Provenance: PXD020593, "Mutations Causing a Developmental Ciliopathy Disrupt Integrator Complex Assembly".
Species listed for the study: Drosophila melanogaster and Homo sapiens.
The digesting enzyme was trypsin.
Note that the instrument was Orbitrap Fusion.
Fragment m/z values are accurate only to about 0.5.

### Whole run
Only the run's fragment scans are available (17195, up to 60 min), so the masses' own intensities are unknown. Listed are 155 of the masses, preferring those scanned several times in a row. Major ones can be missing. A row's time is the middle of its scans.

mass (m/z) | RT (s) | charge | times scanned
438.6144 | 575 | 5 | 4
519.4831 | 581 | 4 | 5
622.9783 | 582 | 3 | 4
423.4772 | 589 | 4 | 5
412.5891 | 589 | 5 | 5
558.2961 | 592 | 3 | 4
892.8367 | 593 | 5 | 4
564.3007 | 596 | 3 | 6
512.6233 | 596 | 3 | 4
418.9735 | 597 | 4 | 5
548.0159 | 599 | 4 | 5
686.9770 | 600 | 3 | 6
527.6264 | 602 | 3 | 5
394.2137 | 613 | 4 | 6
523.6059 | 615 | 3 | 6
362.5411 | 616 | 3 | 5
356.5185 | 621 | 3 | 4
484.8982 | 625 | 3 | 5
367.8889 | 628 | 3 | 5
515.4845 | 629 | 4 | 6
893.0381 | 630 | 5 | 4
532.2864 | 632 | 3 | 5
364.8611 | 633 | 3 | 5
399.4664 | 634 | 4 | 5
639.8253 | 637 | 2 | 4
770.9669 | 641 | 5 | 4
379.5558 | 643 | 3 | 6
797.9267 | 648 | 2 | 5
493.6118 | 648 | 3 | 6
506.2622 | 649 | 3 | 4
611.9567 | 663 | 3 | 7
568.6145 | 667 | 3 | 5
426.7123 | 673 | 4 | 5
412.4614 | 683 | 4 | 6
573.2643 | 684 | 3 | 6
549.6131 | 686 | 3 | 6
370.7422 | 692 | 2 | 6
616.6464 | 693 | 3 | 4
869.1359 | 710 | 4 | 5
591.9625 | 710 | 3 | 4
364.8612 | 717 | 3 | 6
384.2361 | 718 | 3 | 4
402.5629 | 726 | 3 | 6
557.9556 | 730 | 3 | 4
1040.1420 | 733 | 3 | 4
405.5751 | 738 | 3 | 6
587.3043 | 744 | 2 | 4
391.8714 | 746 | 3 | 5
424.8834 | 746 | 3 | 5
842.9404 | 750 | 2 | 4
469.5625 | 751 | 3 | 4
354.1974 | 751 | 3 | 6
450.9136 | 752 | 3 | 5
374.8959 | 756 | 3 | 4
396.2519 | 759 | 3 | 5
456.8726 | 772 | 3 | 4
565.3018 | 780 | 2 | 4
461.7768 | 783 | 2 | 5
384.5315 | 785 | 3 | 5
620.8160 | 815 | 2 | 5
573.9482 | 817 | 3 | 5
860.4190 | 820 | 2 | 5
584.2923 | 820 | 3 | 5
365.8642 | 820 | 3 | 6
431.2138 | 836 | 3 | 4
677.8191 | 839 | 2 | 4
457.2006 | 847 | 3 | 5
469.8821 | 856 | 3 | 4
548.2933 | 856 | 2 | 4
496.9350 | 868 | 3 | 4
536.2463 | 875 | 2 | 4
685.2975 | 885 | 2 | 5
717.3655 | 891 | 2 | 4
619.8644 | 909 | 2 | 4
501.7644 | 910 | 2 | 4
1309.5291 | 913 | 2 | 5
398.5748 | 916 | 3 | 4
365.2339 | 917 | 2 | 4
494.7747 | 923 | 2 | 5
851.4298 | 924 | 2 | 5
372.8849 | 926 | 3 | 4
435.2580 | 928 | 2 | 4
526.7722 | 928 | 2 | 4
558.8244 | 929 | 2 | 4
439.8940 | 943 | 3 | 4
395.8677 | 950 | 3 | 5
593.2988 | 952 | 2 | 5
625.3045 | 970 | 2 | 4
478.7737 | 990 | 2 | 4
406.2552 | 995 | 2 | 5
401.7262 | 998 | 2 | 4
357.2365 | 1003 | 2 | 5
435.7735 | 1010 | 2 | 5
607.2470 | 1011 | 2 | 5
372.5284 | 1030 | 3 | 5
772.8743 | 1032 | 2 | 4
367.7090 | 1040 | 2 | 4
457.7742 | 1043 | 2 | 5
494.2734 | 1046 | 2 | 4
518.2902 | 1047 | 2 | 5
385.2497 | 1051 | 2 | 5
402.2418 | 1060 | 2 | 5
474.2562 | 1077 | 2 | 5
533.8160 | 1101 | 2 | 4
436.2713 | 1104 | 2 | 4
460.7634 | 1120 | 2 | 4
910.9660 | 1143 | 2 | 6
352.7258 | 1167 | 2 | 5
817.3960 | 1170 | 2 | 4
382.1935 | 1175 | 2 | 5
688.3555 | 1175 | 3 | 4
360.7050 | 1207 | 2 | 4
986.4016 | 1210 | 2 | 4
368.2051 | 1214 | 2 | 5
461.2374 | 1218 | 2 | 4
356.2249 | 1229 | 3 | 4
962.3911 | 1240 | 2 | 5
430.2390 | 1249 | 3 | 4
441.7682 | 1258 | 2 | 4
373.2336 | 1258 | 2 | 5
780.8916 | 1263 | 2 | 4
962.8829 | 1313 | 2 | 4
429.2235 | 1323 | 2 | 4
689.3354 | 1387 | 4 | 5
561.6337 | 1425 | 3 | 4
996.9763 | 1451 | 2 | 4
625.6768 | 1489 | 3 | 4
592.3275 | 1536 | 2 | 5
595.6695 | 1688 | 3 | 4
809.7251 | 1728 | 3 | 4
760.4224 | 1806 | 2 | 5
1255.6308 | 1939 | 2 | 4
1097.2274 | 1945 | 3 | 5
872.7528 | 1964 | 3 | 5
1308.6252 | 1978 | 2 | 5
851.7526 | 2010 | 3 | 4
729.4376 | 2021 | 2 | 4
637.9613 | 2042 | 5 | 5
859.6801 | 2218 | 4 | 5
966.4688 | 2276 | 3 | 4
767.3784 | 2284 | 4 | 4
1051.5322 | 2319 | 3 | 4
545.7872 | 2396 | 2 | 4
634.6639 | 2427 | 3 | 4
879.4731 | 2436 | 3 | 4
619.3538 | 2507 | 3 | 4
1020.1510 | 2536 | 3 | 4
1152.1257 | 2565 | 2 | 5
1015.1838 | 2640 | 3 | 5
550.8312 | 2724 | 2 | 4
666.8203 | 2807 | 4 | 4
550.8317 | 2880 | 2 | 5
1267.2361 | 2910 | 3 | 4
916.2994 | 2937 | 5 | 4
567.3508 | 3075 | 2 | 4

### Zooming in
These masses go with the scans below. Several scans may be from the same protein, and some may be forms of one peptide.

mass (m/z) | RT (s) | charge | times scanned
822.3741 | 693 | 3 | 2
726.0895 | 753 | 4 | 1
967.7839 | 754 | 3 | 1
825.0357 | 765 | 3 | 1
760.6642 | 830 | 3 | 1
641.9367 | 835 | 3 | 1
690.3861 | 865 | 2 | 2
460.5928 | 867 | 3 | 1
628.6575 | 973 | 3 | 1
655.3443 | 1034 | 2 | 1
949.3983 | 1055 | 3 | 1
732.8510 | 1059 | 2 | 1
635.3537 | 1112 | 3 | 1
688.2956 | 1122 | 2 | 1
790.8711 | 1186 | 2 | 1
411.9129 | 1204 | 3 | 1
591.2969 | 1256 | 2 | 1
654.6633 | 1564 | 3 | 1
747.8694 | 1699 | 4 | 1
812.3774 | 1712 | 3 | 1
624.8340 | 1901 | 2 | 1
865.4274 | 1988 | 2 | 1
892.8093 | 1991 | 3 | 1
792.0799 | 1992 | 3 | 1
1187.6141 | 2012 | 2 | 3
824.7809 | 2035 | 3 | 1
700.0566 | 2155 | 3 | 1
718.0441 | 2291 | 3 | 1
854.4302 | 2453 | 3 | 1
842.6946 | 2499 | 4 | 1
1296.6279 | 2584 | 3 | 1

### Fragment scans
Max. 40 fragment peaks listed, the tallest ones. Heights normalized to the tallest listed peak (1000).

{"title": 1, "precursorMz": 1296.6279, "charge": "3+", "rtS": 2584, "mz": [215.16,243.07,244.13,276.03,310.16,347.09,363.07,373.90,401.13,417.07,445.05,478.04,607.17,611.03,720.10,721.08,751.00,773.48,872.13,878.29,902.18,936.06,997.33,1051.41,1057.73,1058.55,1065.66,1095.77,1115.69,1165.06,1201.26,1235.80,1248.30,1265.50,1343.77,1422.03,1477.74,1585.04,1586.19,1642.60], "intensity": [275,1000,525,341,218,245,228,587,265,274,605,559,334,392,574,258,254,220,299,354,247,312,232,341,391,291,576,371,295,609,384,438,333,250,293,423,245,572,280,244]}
Hits:
1. IEMAC(cam)DPTQSADVAAVVMQEGLAHVC(cam)LITASMTLVR - very likely, 90%
Fragment annotation: 310.16 y_5^2+, 878.29 y_8, 751.00 y_13^2+, 936.06 y_17^2+, 1065.66 y_19^2+, 1165.06 y_21^2+, 1235.80 y_23^2+, 1422.03 y_27^2+, 1585.04 y_30^2+, 243.07 b_2, 373.90 b_3, 445.05 b_4, 720.10 b_6, 417.07 a_4, 1642.60 b_16-NH3 or y_31^2+, 721.08 b_6 isotope

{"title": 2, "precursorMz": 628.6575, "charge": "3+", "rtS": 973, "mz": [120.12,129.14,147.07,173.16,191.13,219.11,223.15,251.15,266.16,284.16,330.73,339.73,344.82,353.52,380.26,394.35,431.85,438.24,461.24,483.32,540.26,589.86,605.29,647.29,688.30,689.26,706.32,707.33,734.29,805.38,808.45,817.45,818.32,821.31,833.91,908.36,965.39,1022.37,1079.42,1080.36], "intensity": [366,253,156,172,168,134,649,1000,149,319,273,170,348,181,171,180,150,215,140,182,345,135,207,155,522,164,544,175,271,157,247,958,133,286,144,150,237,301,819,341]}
Hits:
1. HLPLSGTVGGGSSSSYLHK - near certain, 99%
Fragment annotation: 147.07 y_1, 284.16 y_2, 647.29 y_5, 734.29 y_6, 821.31 y_7, 908.36 y_8, 965.39 y_9, 483.32 y_9^2+, 1022.37 y_10, 1079.42 y_11, 540.26 y_11^2+, 589.86 y_12^2+, 817.45 y_17^2+, 251.15 b_2, 461.24 b_4, 605.29 b_6, 706.32 b_7, 353.52 b_7^2+, 805.38 b_8, 431.85 b_9^2+, 808.45 y_17-H2O^2+, 688.30 b_7-H2O, 223.15 a_2, 689.26 b_7-H2O isotope, 707.33 b_7 isotope, 1080.36 y_11 isotope

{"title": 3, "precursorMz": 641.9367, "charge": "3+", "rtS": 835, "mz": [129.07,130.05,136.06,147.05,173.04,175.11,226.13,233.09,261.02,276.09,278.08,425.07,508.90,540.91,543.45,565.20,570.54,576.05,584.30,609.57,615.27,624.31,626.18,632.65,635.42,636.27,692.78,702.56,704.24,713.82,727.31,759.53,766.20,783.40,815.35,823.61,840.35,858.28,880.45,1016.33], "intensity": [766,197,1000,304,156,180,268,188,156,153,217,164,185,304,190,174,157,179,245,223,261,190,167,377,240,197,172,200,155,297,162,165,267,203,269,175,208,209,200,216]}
Hits:
1. YNQNDC(cam)IHLDC(cam)SQEK - near certain, 99%
Fragment annotation: 147.05 y_1, 276.09 y_2, 766.20 y_6, 1016.33 y_8, 508.90 y_8^2+, 565.20 y_9^2+, 278.08 b_2, 129.07 y_1-H2O, 261.02 b_2-NH3, 880.45 b_14-H2O^2+, 136.06 imm Y

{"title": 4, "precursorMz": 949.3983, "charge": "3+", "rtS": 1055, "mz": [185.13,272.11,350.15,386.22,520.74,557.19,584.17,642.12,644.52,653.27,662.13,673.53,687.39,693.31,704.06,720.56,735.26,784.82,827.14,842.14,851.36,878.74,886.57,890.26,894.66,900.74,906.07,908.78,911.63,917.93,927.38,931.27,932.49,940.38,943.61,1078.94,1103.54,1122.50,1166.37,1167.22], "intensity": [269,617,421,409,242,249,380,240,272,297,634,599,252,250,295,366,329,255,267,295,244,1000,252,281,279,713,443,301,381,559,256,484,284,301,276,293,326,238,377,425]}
Hits: none found

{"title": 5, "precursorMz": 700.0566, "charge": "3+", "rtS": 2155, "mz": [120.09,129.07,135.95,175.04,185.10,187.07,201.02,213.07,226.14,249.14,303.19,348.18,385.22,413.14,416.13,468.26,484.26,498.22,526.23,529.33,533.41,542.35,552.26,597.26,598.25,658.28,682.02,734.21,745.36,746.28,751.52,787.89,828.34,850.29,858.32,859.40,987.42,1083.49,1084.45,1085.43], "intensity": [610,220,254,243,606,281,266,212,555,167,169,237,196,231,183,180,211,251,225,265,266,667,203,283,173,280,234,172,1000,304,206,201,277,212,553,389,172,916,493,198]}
Hits:
1. LVEALAPSSFPQLSELLQR - near certain, 99%
Fragment annotation: 175.04 y_1, 303.19 y_2, 416.13 y_3, 529.33 y_4, 658.28 y_5, 745.36 y_6, 858.32 y_7, 1083.49 y_9, 542.35 y_9^2+, 751.52 y_13^2+, 213.07 b_2, 413.14 b_4, 526.23 b_5, 597.26 b_6, 533.41 y_9-H2O^2+, 185.10 a_2, 498.22 a_5, 120.09 imm F, 746.28 y_6 isotope, 859.40 y_7 isotope, 1084.45 y_9 isotope

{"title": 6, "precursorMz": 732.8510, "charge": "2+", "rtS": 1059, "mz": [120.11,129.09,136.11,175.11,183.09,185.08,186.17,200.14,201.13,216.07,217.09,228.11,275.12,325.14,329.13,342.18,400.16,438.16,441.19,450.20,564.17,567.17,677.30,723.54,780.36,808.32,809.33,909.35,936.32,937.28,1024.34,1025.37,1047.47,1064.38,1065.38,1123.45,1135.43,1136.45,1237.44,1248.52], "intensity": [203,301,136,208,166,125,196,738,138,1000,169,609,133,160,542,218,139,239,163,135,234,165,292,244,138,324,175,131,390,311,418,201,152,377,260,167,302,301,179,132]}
Hits:
1. NLNVDENVEYGAK - near certain, 99%
Fragment annotation: 275.12 y_3, 438.16 y_4, 567.17 y_5, 780.36 y_7, 909.35 y_8, 1024.34 y_9, 1123.45 y_10, 1237.44 y_11, 228.11 b_2, 342.18 b_3, 441.19 b_4, 129.09 y_1-H2O, 325.14 b_3-NH3, 200.14 a_2, 723.54 precursor-H2O^2+, 136.11 imm Y, 1025.37 y_9 isotope

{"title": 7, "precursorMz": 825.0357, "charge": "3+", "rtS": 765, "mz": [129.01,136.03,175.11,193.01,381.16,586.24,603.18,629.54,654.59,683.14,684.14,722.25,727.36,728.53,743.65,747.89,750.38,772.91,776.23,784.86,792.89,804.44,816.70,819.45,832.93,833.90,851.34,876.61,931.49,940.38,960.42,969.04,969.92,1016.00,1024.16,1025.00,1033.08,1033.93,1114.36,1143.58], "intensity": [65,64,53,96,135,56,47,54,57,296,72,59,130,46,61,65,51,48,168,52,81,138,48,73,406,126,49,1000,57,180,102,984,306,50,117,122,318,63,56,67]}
Hits:
1. STGYQGQSGGGGAGGMYGASRPAQDR - very likely, 90%
Fragment annotation: 175.11 y_1, 586.24 y_5, 776.23 y_16^2+, 804.44 y_17^2+, 832.93 y_18^2+, 876.61 y_19^2+, 969.04 y_21^2+, 1033.08 y_22^2+, 1114.36 y_23^2+, 743.65 y_23^3+, 722.25 b_7, 931.49 y_20-H2O^2+, 1024.16 y_22-H2O^2+, 381.16 a_4, 683.14 y_13^2+ or y_22-H2O^3+, 940.38 y_20^2+ or y_9-NH3, 960.42 y_21-NH3^2+ or y_21-H2O^2+, 136.03 imm Y

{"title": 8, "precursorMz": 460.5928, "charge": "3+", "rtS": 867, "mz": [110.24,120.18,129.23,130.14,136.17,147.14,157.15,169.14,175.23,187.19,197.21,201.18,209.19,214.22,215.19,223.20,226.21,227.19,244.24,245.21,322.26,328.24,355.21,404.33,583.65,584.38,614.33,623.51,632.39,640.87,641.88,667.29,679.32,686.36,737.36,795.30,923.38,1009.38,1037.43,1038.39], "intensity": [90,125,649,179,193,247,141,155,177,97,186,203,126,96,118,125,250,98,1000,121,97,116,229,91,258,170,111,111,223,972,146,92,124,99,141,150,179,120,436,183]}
Hits:
1. VNGRPLEQIEPK - near certain, 99%
Fragment annotation: 147.14 y_1, 244.24 y_2, 187.19 y_3^2+, 614.33 y_5, 583.65 y_10^2+, 640.87 y_11^2+, 129.23 y_1-H2O, 226.21 y_2-H2O, 355.21 y_3-H2O, 214.22 b_2 or b_4^2+

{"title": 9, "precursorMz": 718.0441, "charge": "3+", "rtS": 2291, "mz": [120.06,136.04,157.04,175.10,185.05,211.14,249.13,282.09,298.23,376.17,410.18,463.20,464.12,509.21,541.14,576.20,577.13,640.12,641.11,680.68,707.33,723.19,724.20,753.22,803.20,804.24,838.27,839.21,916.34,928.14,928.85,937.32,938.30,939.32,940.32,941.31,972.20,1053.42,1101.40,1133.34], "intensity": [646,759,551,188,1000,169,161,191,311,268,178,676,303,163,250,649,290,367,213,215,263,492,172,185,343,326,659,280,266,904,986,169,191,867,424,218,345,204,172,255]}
Hits:
1. AIIPPSGAMVYITDFISSNR - near certain, 99%
Fragment annotation: 175.10 y_1, 376.17 y_3, 463.20 y_4, 576.20 y_5, 939.32 y_8, 928.14 y_17^2+, 185.05 b_2, 298.23 b_3, 707.33 b_8, 937.32 b_10, 157.04 a_2 or y_1-H2O, 723.19 y_6 or y_12^2+, 838.27 y_7 or b_9, 120.06 imm F, 136.04 imm Y, 577.13 y_5 isotope, 940.32 y_8 isotope

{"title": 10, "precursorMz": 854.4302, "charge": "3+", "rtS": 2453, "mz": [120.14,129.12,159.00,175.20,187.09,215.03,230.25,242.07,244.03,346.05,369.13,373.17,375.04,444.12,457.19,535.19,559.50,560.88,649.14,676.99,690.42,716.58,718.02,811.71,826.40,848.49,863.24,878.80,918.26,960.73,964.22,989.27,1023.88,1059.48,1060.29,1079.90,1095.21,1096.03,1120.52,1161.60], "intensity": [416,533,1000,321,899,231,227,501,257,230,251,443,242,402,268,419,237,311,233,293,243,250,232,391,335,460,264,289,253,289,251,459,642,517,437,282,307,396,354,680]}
Hits:
1. DAWAAQMLELIAKEDEIVSC(cam)IR - very likely, 90%
Fragment annotation: 175.20 y_1, 535.19 y_4, 1120.52 y_9, 560.88 y_9^2+, 1023.88 y_17^2+, 1059.48 y_18^2+, 1095.21 y_19^2+, 187.09 b_2, 373.17 b_3, 444.12 b_4, 848.49 precursor-H2O^3+, 159.00 imm W

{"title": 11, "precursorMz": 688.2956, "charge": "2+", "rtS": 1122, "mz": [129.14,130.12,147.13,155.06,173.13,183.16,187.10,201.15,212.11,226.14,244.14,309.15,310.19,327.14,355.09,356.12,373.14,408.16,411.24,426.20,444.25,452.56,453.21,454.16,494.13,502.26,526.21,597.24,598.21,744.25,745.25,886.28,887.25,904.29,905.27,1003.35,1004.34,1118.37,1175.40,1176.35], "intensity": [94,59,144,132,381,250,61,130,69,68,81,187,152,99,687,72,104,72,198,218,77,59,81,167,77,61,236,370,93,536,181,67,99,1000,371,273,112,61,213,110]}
Hits:
1. EAGDVC(cam)FADTYK - near certain, 99%
Fragment annotation: 147.13 y_1, 411.24 y_3, 526.21 y_4, 597.24 y_5, 744.25 y_6, 904.29 y_7, 452.56 y_7^2+, 1003.35 y_8, 502.26 y_8^2+, 1118.37 y_9, 1175.40 y_10, 201.15 b_2, 373.14 b_4, 129.14 y_1-H2O, 886.28 y_7-H2O, 887.25 y_7-NH3, 183.16 b_2-H2O, 355.09 b_4-H2O, 454.16 b_5-H2O, 173.13 a_2, 444.25 a_5, 356.12 b_4-H2O isotope, 598.21 y_5 isotope, 745.25 y_6 isotope, 905.27 y_7 isotope, 1004.34 y_8 isotope, 1176.35 y_10 isotope

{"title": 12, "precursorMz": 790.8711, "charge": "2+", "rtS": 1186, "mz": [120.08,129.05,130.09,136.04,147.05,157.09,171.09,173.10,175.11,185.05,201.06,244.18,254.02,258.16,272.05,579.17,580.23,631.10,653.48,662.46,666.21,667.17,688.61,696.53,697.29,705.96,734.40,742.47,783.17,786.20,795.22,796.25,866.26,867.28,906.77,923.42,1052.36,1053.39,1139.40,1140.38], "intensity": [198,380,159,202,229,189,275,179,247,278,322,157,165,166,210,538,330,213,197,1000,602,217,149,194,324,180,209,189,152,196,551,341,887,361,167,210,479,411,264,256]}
Hits:
1. IGSPSSWAESPGSYR - near certain, 99%
Fragment annotation: 175.11 y_1, 579.17 y_5, 666.21 y_6, 795.22 y_7, 866.26 y_8, 1052.36 y_9, 1139.40 y_10, 662.46 y_12^2+, 705.96 y_13^2+, 734.40 y_14^2+, 171.09 b_2, 258.16 b_3, 786.20 b_8, 157.09 y_1-H2O, 136.04 imm Y, 667.17 y_6 isotope, 796.25 y_7 isotope, 867.28 y_8 isotope

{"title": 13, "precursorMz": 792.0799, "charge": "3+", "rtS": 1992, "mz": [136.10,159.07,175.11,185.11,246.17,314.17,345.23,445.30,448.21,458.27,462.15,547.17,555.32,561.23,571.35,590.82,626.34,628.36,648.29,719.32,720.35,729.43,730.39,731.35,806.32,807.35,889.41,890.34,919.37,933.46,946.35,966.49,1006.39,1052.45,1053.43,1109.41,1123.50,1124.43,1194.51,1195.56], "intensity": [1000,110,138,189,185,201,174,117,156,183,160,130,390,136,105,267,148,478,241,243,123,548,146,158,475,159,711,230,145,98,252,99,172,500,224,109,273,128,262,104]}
Hits:
1. YGIQVGLTNYAAAYC(cam)TGLLVAR - near certain, 99%
Fragment annotation: 175.11 y_1, 246.17 y_2, 345.23 y_3, 458.27 y_4, 571.35 y_5, 628.36 y_6, 729.43 y_7, 889.41 y_8, 445.30 y_8^2+, 1052.45 y_9, 1123.50 y_10, 1194.51 y_11, 462.15 b_4, 561.23 b_5, 731.35 b_7, 946.35 b_9, 1109.41 b_10, 555.32 b_10^2+, 590.82 b_11^2+, 626.34 b_12^2+, 1006.39 b_19-H2O^2+, 136.10 imm Y, 730.39 y_7 isotope, 890.34 y_8 isotope, 1053.43 y_9 isotope, 1124.43 y_10 isotope, 1195.56 y_11 isotope

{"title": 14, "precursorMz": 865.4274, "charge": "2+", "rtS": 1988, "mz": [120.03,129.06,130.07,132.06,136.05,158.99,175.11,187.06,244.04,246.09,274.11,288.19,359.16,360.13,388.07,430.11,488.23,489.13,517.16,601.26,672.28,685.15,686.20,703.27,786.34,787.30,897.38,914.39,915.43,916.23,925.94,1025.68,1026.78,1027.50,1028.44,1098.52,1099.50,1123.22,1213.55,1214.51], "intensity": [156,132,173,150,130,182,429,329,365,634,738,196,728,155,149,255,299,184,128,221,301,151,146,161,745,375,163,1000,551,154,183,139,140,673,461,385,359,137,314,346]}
Hits:
1. SWNEDALQNALEALR - near certain, 99%
Fragment annotation: 175.11 y_1, 288.19 y_2, 359.16 y_3, 488.23 y_4, 601.26 y_5, 672.28 y_6, 786.34 y_7, 914.39 y_8, 1027.50 y_9, 1098.52 y_10, 1213.55 y_11, 274.11 b_2, 388.07 b_3, 517.16 b_4, 703.27 b_6, 897.38 y_8-NH3, 685.15 b_6-H2O, 246.09 a_2, 158.99 imm W, 787.30 y_7 isotope, 915.43 y_8 isotope, 1028.44 y_9 isotope

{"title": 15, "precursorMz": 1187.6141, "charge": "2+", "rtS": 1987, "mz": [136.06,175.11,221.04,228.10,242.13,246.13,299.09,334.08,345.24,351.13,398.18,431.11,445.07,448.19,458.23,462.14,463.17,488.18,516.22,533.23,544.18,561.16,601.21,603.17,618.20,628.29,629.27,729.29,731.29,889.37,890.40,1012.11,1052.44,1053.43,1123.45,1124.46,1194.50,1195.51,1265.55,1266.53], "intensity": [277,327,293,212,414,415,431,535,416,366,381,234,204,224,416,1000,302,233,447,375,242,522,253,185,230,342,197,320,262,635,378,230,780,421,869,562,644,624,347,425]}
Same neutral mass as scan 13, at another charge and at about the same time. The peaks in common include scan 13's y_3, y_4, y_6, y_7, y_8, y_9, y_10 and y_11.
Hits:
1. YGIQVGLTNYAAAYC(cam)TGLLVAR - near certain, 99%
Fragment annotation: 175.11 y_1, 246.13 y_2, 345.24 y_3, 458.23 y_4, 628.29 y_6, 729.29 y_7, 889.37 y_8, 1052.44 y_9, 1123.45 y_10, 1194.50 y_11, 1265.55 y_12, 221.04 b_2, 334.08 b_3, 462.14 b_4, 561.16 b_5, 618.20 b_6, 731.29 b_7, 228.10 y_2-H2O, 1012.11 y_19-H2O^2+, 445.07 b_4-NH3, 544.18 b_5-NH3, 601.21 b_6-NH3, 533.23 a_5, 463.17 b_4 isotope, 890.40 y_8 isotope, 1053.43 y_9 isotope, 1124.46 y_10 isotope

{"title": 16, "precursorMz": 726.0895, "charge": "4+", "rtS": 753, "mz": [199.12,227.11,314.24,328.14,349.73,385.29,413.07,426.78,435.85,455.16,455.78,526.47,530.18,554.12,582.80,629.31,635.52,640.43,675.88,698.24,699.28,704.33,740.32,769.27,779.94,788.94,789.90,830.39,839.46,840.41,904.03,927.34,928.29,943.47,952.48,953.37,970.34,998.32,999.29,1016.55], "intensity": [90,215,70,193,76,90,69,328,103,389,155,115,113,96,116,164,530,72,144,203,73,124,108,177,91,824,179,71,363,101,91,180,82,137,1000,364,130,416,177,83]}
Hits:
1. RDEEPAATGAPETPEADGGGHTTSHAALR - near certain, 99%
Fragment annotation: 582.80 y_12^2+, 640.43 y_13^2+, 675.88 y_14^2+, 740.32 y_15^2+, 788.94 y_16^2+, 526.47 y_16^3+, 839.46 y_17^2+, 904.03 y_18^2+, 952.48 y_19^2+, 635.52 y_19^3+, 1016.55 y_21^2+, 530.18 b_4, 314.24 b_5^2+, 698.24 b_6, 349.73 b_6^2+, 769.27 b_7, 385.29 b_7^2+, 435.85 b_8^2+, 927.34 b_9, 998.32 b_10, 413.07 y_4-NH3, 779.94 y_16-H2O^2+, 830.39 y_17-H2O^2+, 943.47 y_19-H2O^2+, 699.28 b_6 isotope, 928.29 b_9 isotope, 999.29 b_10 isotope

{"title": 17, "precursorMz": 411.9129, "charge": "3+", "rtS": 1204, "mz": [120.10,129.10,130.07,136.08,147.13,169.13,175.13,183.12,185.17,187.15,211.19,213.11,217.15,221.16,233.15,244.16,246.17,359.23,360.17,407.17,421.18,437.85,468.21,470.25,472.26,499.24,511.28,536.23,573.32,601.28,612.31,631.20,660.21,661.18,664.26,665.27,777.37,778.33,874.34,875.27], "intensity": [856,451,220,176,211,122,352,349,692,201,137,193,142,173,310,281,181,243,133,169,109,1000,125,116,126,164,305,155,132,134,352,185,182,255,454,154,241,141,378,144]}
Hits:
1. VLFPIKEYPK - near certain, 99%
Fragment annotation: 147.13 y_1, 244.16 y_2, 407.17 y_3, 536.23 y_4, 664.26 y_5, 777.37 y_6, 874.34 y_7, 437.85 y_7^2+, 511.28 y_8^2+, 213.11 b_2, 129.10 y_1-H2O, 185.17 a_2, 120.10 imm F, 136.08 imm Y, 665.27 y_5 isotope, 778.33 y_6 isotope, 875.27 y_7 isotope

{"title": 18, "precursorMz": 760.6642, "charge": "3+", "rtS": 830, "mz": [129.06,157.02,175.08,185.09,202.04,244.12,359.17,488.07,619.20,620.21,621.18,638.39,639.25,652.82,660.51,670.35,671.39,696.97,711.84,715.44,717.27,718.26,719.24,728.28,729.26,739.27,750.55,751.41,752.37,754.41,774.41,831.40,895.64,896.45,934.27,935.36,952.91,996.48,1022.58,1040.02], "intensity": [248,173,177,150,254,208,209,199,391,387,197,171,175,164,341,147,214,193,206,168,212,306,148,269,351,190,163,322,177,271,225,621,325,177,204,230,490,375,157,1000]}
Hits:
1. SNSSNENLDRNDSEVMESPR - near certain, 99%
Fragment annotation: 175.08 y_1, 359.17 y_3, 488.07 y_4, 718.26 y_6, 934.27 y_8, 660.51 y_11^2+, 774.41 y_13^2+, 895.64 y_15^2+, 952.91 y_16^2+, 996.48 y_17^2+, 1040.02 y_18^2+, 202.04 b_2, 717.27 b_13^2+, 157.02 y_1-H2O, 619.20 y_5 or b_6, 831.40 b_15^2+ or y_14^2+, 719.24 y_6 isotope

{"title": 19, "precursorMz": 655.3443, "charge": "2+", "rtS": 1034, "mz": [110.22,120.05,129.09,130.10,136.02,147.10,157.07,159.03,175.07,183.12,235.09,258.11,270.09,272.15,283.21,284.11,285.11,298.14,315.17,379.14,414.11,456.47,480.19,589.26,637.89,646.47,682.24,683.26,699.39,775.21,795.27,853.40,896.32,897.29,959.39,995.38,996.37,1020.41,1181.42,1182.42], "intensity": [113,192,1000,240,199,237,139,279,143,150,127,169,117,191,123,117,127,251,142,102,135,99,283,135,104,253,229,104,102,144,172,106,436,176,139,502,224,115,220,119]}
Hits:
1. KWVTISDTTMK - near certain, 99%
Fragment annotation: 147.10 y_1, 379.14 y_3, 480.19 y_4, 682.24 y_6, 795.27 y_7, 896.32 y_8, 995.38 y_9, 1181.42 y_10, 315.17 b_2, 414.11 b_3, 129.09 y_1-H2O, 298.14 b_2-NH3 or y_5^2+, 646.47 precursor-H2O^2+, 159.03 imm W, 683.26 y_6 isotope, 897.29 y_8 isotope, 996.37 y_9 isotope, 1182.42 y_10 isotope

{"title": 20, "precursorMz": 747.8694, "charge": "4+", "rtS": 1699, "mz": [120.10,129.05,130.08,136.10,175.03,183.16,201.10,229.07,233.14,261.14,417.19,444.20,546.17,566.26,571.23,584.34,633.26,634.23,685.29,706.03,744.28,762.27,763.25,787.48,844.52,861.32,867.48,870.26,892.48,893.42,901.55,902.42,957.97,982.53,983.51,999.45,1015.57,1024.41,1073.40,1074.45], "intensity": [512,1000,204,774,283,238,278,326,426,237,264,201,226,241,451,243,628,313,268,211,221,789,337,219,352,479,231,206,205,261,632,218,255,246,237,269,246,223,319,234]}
Hits:
1. IFKPITEEDINNYEKEYVESELER selected as M+1 - near certain, 99%
Fragment annotation: 175.03 y_1, 417.19 y_3, 546.17 y_4, 633.26 y_5, 762.27 y_6, 861.32 y_7, 1024.41 y_8, 706.03 y_11^2+, 787.48 y_12^2+, 844.52 y_13^2+, 901.55 y_14^2+, 957.97 y_15^2+, 1015.57 y_16^2+, 261.14 b_2, 1073.40 b_9, 982.53 b_16^2+, 744.28 y_6-H2O, 892.48 y_14-H2O^2+, 233.14 a_2, 120.10 imm F, 136.10 imm Y, 634.23 y_5 isotope, 763.25 y_6 isotope, 1074.45 b_9 isotope

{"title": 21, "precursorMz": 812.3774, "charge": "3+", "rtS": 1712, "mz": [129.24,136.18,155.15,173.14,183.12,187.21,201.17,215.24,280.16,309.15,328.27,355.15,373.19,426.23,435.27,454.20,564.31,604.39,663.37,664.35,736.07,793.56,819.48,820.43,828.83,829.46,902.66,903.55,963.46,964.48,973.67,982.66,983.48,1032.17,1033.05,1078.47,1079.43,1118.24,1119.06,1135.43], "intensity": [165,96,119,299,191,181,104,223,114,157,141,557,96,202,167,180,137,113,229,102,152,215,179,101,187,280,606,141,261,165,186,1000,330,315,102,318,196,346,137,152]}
Compared with scan 11, the neutral mass is about 1059.53 Da heavier. Recurring here: scan 11's b_2 and b_4. Shifted by that mass, divided by the ion's charge: scan 11's y_7^2+ to 982.66 (y_17^2+ here), y_8^2+ to 1032.17 (y_18^2+ here).
Hits:
1. EAGDVC(cam)FADTYKDGSGVVEFLR - near certain, 99%
Fragment annotation: 435.27 y_3, 564.31 y_4, 663.37 y_5, 819.48 y_7, 963.46 y_9, 1078.47 y_10, 736.07 y_13^2+, 793.56 y_14^2+, 902.66 y_16^2+, 982.66 y_17^2+, 1032.17 y_18^2+, 1118.24 y_20^2+, 201.17 b_2, 373.19 b_4, 187.21 b_4^2+, 973.67 y_17-H2O^2+, 183.12 b_2-H2O, 355.15 b_4-H2O, 454.20 b_5-H2O, 173.14 a_2, 136.18 imm Y, 664.35 y_5 isotope, 820.43 y_7 isotope, 964.48 y_9 isotope, 1079.43 y_10 isotope

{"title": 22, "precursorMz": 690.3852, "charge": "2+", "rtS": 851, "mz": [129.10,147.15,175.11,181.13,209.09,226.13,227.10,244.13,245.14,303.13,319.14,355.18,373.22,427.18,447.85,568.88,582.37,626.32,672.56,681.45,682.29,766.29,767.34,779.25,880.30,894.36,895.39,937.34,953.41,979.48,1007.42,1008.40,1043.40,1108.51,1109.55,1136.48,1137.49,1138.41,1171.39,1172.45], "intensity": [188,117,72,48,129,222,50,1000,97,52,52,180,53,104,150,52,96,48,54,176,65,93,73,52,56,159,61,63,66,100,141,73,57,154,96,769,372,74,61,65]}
Hits:
1. VNGRPLEQIEPK - near certain, 99%
Fragment annotation: 147.15 y_1, 244.13 y_2, 373.22 y_3, 953.41 y_8, 1109.55 y_9, 427.18 b_4, 319.14 b_6^2+, 766.29 b_7, 894.36 b_8, 447.85 b_8^2+, 1007.42 b_9, 1136.48 b_10, 568.88 b_10^2+, 129.10 y_1-H2O, 226.13 y_2-H2O, 355.18 y_3-H2O, 979.48 a_9, 1108.51 a_10, 681.45 precursor-H2O^2+, 895.39 b_8 isotope, 1008.40 b_9 isotope, 1137.49 b_10 isotope

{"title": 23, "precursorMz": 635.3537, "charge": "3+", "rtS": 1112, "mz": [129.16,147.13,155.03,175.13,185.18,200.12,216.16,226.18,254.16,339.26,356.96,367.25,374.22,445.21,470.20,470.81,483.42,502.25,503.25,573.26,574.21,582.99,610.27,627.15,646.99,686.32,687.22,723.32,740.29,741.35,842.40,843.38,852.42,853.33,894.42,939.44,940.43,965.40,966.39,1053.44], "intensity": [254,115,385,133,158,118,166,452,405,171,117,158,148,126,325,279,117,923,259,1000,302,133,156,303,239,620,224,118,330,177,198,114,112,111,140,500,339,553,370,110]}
Hits:
1. KAQANNLPGAPGVIAGAAAGR - very likely, 90%
Fragment annotation: 175.13 y_1, 374.22 y_4, 445.21 y_5, 502.25 y_6, 573.26 y_7, 686.32 y_8, 842.40 y_10, 939.44 y_11, 470.20 y_11^2+, 582.99 y_14^2+, 627.15 b_6, 740.29 b_7, 894.42 b_9, 965.40 b_10, 483.42 b_10^2+, 723.32 b_7-NH3, 200.12 b_2 or b_4^2+, 610.27 b_13^2+ or b_6-NH3, 503.25 y_6 isotope, 574.21 y_7 isotope, 687.22 y_8 isotope, 741.35 b_7 isotope, 843.38 y_10 isotope, 940.43 y_11 isotope, 966.39 b_10 isotope

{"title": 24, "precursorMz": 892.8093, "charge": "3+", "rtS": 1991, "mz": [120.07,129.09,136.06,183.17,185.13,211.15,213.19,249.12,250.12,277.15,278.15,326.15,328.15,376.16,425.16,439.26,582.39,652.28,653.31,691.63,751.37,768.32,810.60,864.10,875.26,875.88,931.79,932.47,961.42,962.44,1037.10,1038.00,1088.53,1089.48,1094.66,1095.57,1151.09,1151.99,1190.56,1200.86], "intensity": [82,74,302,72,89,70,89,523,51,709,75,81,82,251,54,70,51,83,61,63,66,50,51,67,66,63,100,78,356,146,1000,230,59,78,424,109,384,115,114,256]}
Hits:
1. YLVLDPLLEEADDTKPIVQVYSR - near certain, 99%
Fragment annotation: 425.16 y_3, 213.19 y_3^2+, 652.28 y_5, 751.37 y_6, 961.42 y_8, 1089.48 y_9, 1190.56 y_10, 875.26 y_15^2+, 931.79 y_16^2+, 1037.10 y_18^2+, 691.63 y_18^3+, 1094.66 y_19^2+, 1151.09 y_20^2+, 1200.86 y_21^2+, 277.15 b_2, 376.16 b_3, 249.12 a_2, 136.06 imm Y, 962.44 y_8 isotope

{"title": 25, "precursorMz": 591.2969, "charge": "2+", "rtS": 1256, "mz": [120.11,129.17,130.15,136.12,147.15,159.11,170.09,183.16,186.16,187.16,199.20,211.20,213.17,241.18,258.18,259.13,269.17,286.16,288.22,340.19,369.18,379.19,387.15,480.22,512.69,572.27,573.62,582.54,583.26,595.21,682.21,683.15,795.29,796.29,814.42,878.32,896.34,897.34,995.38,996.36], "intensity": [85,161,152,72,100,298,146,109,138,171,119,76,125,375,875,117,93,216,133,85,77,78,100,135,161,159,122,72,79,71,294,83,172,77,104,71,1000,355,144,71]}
Against scan 19, the neutral mass is about 128.09 Da lighter. Shared peaks include scan 19's y_1, y_3, y_4, y_6, y_7, y_8 and y_9. Moved by the same mass: scan 19's b_3 to 286.16 (b_2 here).
Hits:
1. WVTISDTTMK - near certain, 99%
Fragment annotation: 147.15 y_1, 379.19 y_3, 480.22 y_4, 595.21 y_5, 682.21 y_6, 795.29 y_7, 896.34 y_8, 995.38 y_9, 286.16 b_2, 387.15 b_3, 878.32 y_8-H2O, 369.18 b_3-H2O, 258.18 a_2, 683.15 y_6 isotope, 796.29 y_7 isotope, 897.34 y_8 isotope, 996.36 y_9 isotope

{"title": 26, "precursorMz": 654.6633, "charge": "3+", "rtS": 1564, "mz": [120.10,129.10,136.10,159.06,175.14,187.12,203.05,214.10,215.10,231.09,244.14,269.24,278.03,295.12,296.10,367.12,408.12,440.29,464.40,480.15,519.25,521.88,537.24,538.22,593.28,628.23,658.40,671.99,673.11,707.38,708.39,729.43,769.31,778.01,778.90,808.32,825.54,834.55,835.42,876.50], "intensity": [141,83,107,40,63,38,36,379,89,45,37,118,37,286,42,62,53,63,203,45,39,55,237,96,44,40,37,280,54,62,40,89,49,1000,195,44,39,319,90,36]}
Hits:
1. FM(ox)IPDANDDIRLEQLR - near certain, 99%
Fragment annotation: 175.14 y_1, 658.40 y_5, 464.40 y_7^2+, 521.88 y_8^2+, 671.99 y_11^2+, 729.43 y_12^2+, 778.01 y_13^2+, 834.55 y_14^2+, 295.12 b_2, 408.12 b_3, 825.54 y_14-H2O^2+, 120.10 imm F

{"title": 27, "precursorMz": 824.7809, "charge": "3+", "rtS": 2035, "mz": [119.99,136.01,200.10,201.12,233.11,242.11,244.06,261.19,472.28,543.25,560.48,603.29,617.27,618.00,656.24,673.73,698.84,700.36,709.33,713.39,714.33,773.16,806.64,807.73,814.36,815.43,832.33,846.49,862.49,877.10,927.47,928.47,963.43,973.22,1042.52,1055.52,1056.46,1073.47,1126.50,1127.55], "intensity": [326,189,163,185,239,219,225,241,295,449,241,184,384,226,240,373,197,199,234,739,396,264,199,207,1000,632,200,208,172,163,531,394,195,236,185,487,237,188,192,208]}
Hits:
1. IFSSM(ox)HISGEQLAQLTGIAALLR - near certain, 99%
Fragment annotation: 201.12 y_3^2+, 472.28 y_4, 543.25 y_5, 656.24 y_6, 713.39 y_7, 814.36 y_8, 927.47 y_9, 1055.52 y_10, 1126.50 y_11, 261.19 b_2, 832.33 b_7, 617.27 b_11^2+, 673.73 b_12^2+, 709.33 b_13^2+, 773.16 b_14^2+, 700.36 b_13-H2O^2+, 233.11 a_2, 119.99 imm F, 714.33 y_7 isotope, 815.43 y_8 isotope, 928.47 y_9 isotope, 1056.46 y_10 isotope

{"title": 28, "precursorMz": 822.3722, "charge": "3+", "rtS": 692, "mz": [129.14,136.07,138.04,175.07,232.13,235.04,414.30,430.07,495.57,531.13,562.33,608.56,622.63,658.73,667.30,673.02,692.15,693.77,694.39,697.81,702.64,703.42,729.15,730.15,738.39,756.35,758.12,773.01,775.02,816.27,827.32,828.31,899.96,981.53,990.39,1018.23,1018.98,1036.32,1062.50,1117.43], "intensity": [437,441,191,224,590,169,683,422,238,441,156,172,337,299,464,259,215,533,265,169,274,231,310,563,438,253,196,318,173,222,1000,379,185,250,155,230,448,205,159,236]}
Hits:
1. EYHPHSSSSSYAAAYPAKPSN(deam)GR - very likely, 90%
Fragment annotation: 175.07 y_1, 232.13 y_2, 531.13 y_5, 730.15 y_7, 827.32 y_8, 414.30 y_8^2+, 990.39 y_9, 495.57 y_9^2+, 1018.23 y_20^2+, 430.07 b_3, 667.30 b_12^2+, 702.64 b_13^2+, 738.39 b_14^2+, 1117.43 b_21^2+, 622.63 b_11-H2O^2+, 693.77 b_13-H2O^2+, 658.73 b_12-H2O^2+ or b_12-NH3^2+, 816.27 precursor-H2O^3+, 136.07 imm Y, 828.31 y_8 isotope

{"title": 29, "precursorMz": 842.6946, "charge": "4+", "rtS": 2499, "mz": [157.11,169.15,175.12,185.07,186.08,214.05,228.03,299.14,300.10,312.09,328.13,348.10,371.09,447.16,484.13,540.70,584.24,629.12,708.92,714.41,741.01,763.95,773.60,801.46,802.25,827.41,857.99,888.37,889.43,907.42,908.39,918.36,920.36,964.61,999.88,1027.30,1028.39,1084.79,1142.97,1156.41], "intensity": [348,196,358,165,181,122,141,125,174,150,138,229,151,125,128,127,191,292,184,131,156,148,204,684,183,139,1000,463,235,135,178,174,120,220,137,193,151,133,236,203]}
Hits:
1. ALDALKEFPVDGALNVLGQFLESNLEHVSNK - near certain, 99%
Fragment annotation: 348.10 y_3, 447.16 y_4, 584.24 y_5, 1027.30 y_9, 1156.41 y_10, 708.92 y_12^2+, 801.46 y_14^2+, 857.99 y_15^2+, 907.42 y_16^2+, 964.61 y_17^2+, 1142.97 y_21^2+, 999.88 y_27^3+, 185.07 b_2, 300.10 b_3, 371.09 b_4, 484.13 b_5, 888.37 b_8, 157.11 a_2, 827.41 b_16^2+ or y_23^3+, 889.43 b_8 isotope, 1028.39 y_9 isotope

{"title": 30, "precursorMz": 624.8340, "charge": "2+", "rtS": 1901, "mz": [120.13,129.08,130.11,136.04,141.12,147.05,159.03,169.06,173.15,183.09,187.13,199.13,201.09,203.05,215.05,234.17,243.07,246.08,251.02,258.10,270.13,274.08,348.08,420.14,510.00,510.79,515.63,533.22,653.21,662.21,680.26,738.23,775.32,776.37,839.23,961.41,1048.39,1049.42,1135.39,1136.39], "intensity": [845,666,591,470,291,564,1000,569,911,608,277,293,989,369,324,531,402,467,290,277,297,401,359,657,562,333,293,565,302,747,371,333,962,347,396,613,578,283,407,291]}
Hits:
1. LSSWLELWSK - near certain, 99%
Fragment annotation: 147.05 y_1, 234.17 y_2, 420.14 y_3, 533.22 y_4, 662.21 y_5, 775.32 y_6, 961.41 y_7, 1048.39 y_8, 1135.39 y_9, 201.09 b_2, 129.08 y_1-H2O, 515.63 y_8-H2O^2+, 183.09 b_2-H2O, 270.13 b_3-H2O, 173.15 a_2, 159.03 imm W, 776.37 y_6 isotope, 1049.42 y_8 isotope, 1136.39 y_9 isotope

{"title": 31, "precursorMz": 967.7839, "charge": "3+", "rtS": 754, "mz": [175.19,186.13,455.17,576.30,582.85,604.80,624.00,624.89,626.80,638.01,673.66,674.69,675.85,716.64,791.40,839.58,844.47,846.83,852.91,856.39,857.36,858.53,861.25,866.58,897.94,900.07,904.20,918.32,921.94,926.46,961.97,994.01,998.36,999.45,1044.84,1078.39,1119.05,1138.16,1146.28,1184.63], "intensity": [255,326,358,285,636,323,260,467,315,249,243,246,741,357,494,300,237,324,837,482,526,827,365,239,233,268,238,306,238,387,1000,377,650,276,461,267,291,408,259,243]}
Same neutral mass as scan 16, at another charge and at about the same time. Recurring here: scan 16's b_10, y_12^2+, y_14^2+, y_17^2+ and y_18^2+.
Hits:
1. RDEEPAATGAPETPEADGGGHTTSHAALR - very likely, 90%
Fragment annotation: 175.19 y_1, 856.39 y_8, 582.85 y_12^2+, 675.85 y_14^2+, 839.58 y_17^2+, 904.20 y_18^2+, 1138.16 y_24^2+, 791.40 y_25^3+, 998.36 b_10, 897.94 b_18^2+, 926.46 b_19^2+, 716.64 b_22^3+, 1078.39 b_11-NH3, 961.97 precursor-H2O^3+, 999.45 b_10 isotope

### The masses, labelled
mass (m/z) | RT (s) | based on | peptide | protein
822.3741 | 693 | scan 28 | EYHPHSSSSSYAAAYPAKPSN(deam)GR | qkr58E-1
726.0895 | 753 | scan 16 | RDEEPAATGAPETPEADGGGHTTSHAALR | qkr58E-1
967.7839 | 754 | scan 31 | RDEEPAATGAPETPEADGGGHTTSHAALR | qkr58E-1
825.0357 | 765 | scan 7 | STGYQGQSGGGGAGGMYGASRPAQDR | Saf-B
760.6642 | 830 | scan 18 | SNSSNENLDRNDSEVMESPR | RhoGAP92B
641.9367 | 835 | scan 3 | YNQNDC(cam)IHLDC(cam)SQEK | vir
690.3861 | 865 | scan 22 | VNGRPLEQIEPK | RpS16
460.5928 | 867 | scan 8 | VNGRPLEQIEPK | RpS16
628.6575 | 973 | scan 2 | HLPLSGTVGGGSSSSYLHK | Saf-B
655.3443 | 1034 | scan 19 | KWVTISDTTMK | BCL7-like
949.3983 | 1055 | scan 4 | unknown | -
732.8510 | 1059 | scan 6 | NLNVDENVEYGAK | CycA
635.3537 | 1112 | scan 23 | KAQANNLPGAPGVIAGAAAGR | hyx
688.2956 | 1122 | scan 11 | EAGDVC(cam)FADTYK | SF2
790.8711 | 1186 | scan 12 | IGSPSSWAESPGSYR | vir
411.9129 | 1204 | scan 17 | VLFPIKEYPK | qkr58E-1
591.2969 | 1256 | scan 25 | WVTISDTTMK | BCL7-like
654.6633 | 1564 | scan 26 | FM(ox)IPDANDDIRLEQLR | qkr58E-1
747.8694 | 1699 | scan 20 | IFKPITEEDINNYEKEYVESELER selected as M+1 | CG6693
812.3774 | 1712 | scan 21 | EAGDVC(cam)FADTYKDGSGVVEFLR | SF2
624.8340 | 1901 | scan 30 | LSSWLELWSK | CG6693
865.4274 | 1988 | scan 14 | SWNEDALQNALEALR | psq
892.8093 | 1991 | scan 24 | YLVLDPLLEEADDTKPIVQVYSR | MED17
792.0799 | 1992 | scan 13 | YGIQVGLTNYAAAYC(cam)TGLLVAR | RpL5
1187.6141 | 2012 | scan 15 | YGIQVGLTNYAAAYC(cam)TGLLVAR | RpL5
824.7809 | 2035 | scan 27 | IFSSM(ox)HISGEQLAQLTGIAALLR | pelo
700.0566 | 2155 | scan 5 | LVEALAPSSFPQLSELLQR | vir
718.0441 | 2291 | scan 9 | AIIPPSGAMVYITDFISSNR | LD24381p1 (N0A2N3)
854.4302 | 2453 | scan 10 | DAWAAQMLELIAKEDEIVSC(cam)IR | RhoGAP92B
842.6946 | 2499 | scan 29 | ALDALKEFPVDGALNVLGQFLESNLEHVSNK | Syp
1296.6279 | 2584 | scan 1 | IEMAC(cam)DPTQSADVAAVVMQEGLAHVC(cam)LITASMTLVR | pelo

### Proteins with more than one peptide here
- Scans 1 and 27: 2 peptides of Protein pelota (pelo, P48612). These scans cover residues 125-160 and 345-367 of its 395 residues.
- Scans 2 and 7: 2 peptides of RE24907p (Saf-B, Q8IGV1). These scans cover residues 793-811 and 944-969 of its 977 residues.
- Scans 3, 5 and 12: 3 peptides of Protein virilizer (vir, Q9W1R5). These scans cover residues 92-106, 1262-1280 and 1804-1818 of its 1854 residues.
- Scans 10 and 18: 2 peptides of Rho GTPase-activating protein 92B (RhoGAP92B, Q9VDS5). These scans cover residues 192-213 and 471-490 of its 740 residues.
- Scans 11 and 21: 2 peptides of LD40489p (SF2, Q9V3W7). These scans cover residues 137-158 of its 255 residues.
- Scans 16, 17, 26, 28 and 31: 4 peptides of QKR58E-1 (qkr58E-1, O44435). These scans cover residues 21-49, 117-126, 211-226 and 333-355 of its 396 residues.
- Scans 19 and 25: 2 peptides of BCL7-like (BCL7-like, O76857). These scans cover residues 33-43 of its 154 residues.
- Scans 20 and 30: 2 peptides of J domain-containing protein CG6693 (CG6693, Q9VGR7). These scans cover residues 94-127 of its 299 residues.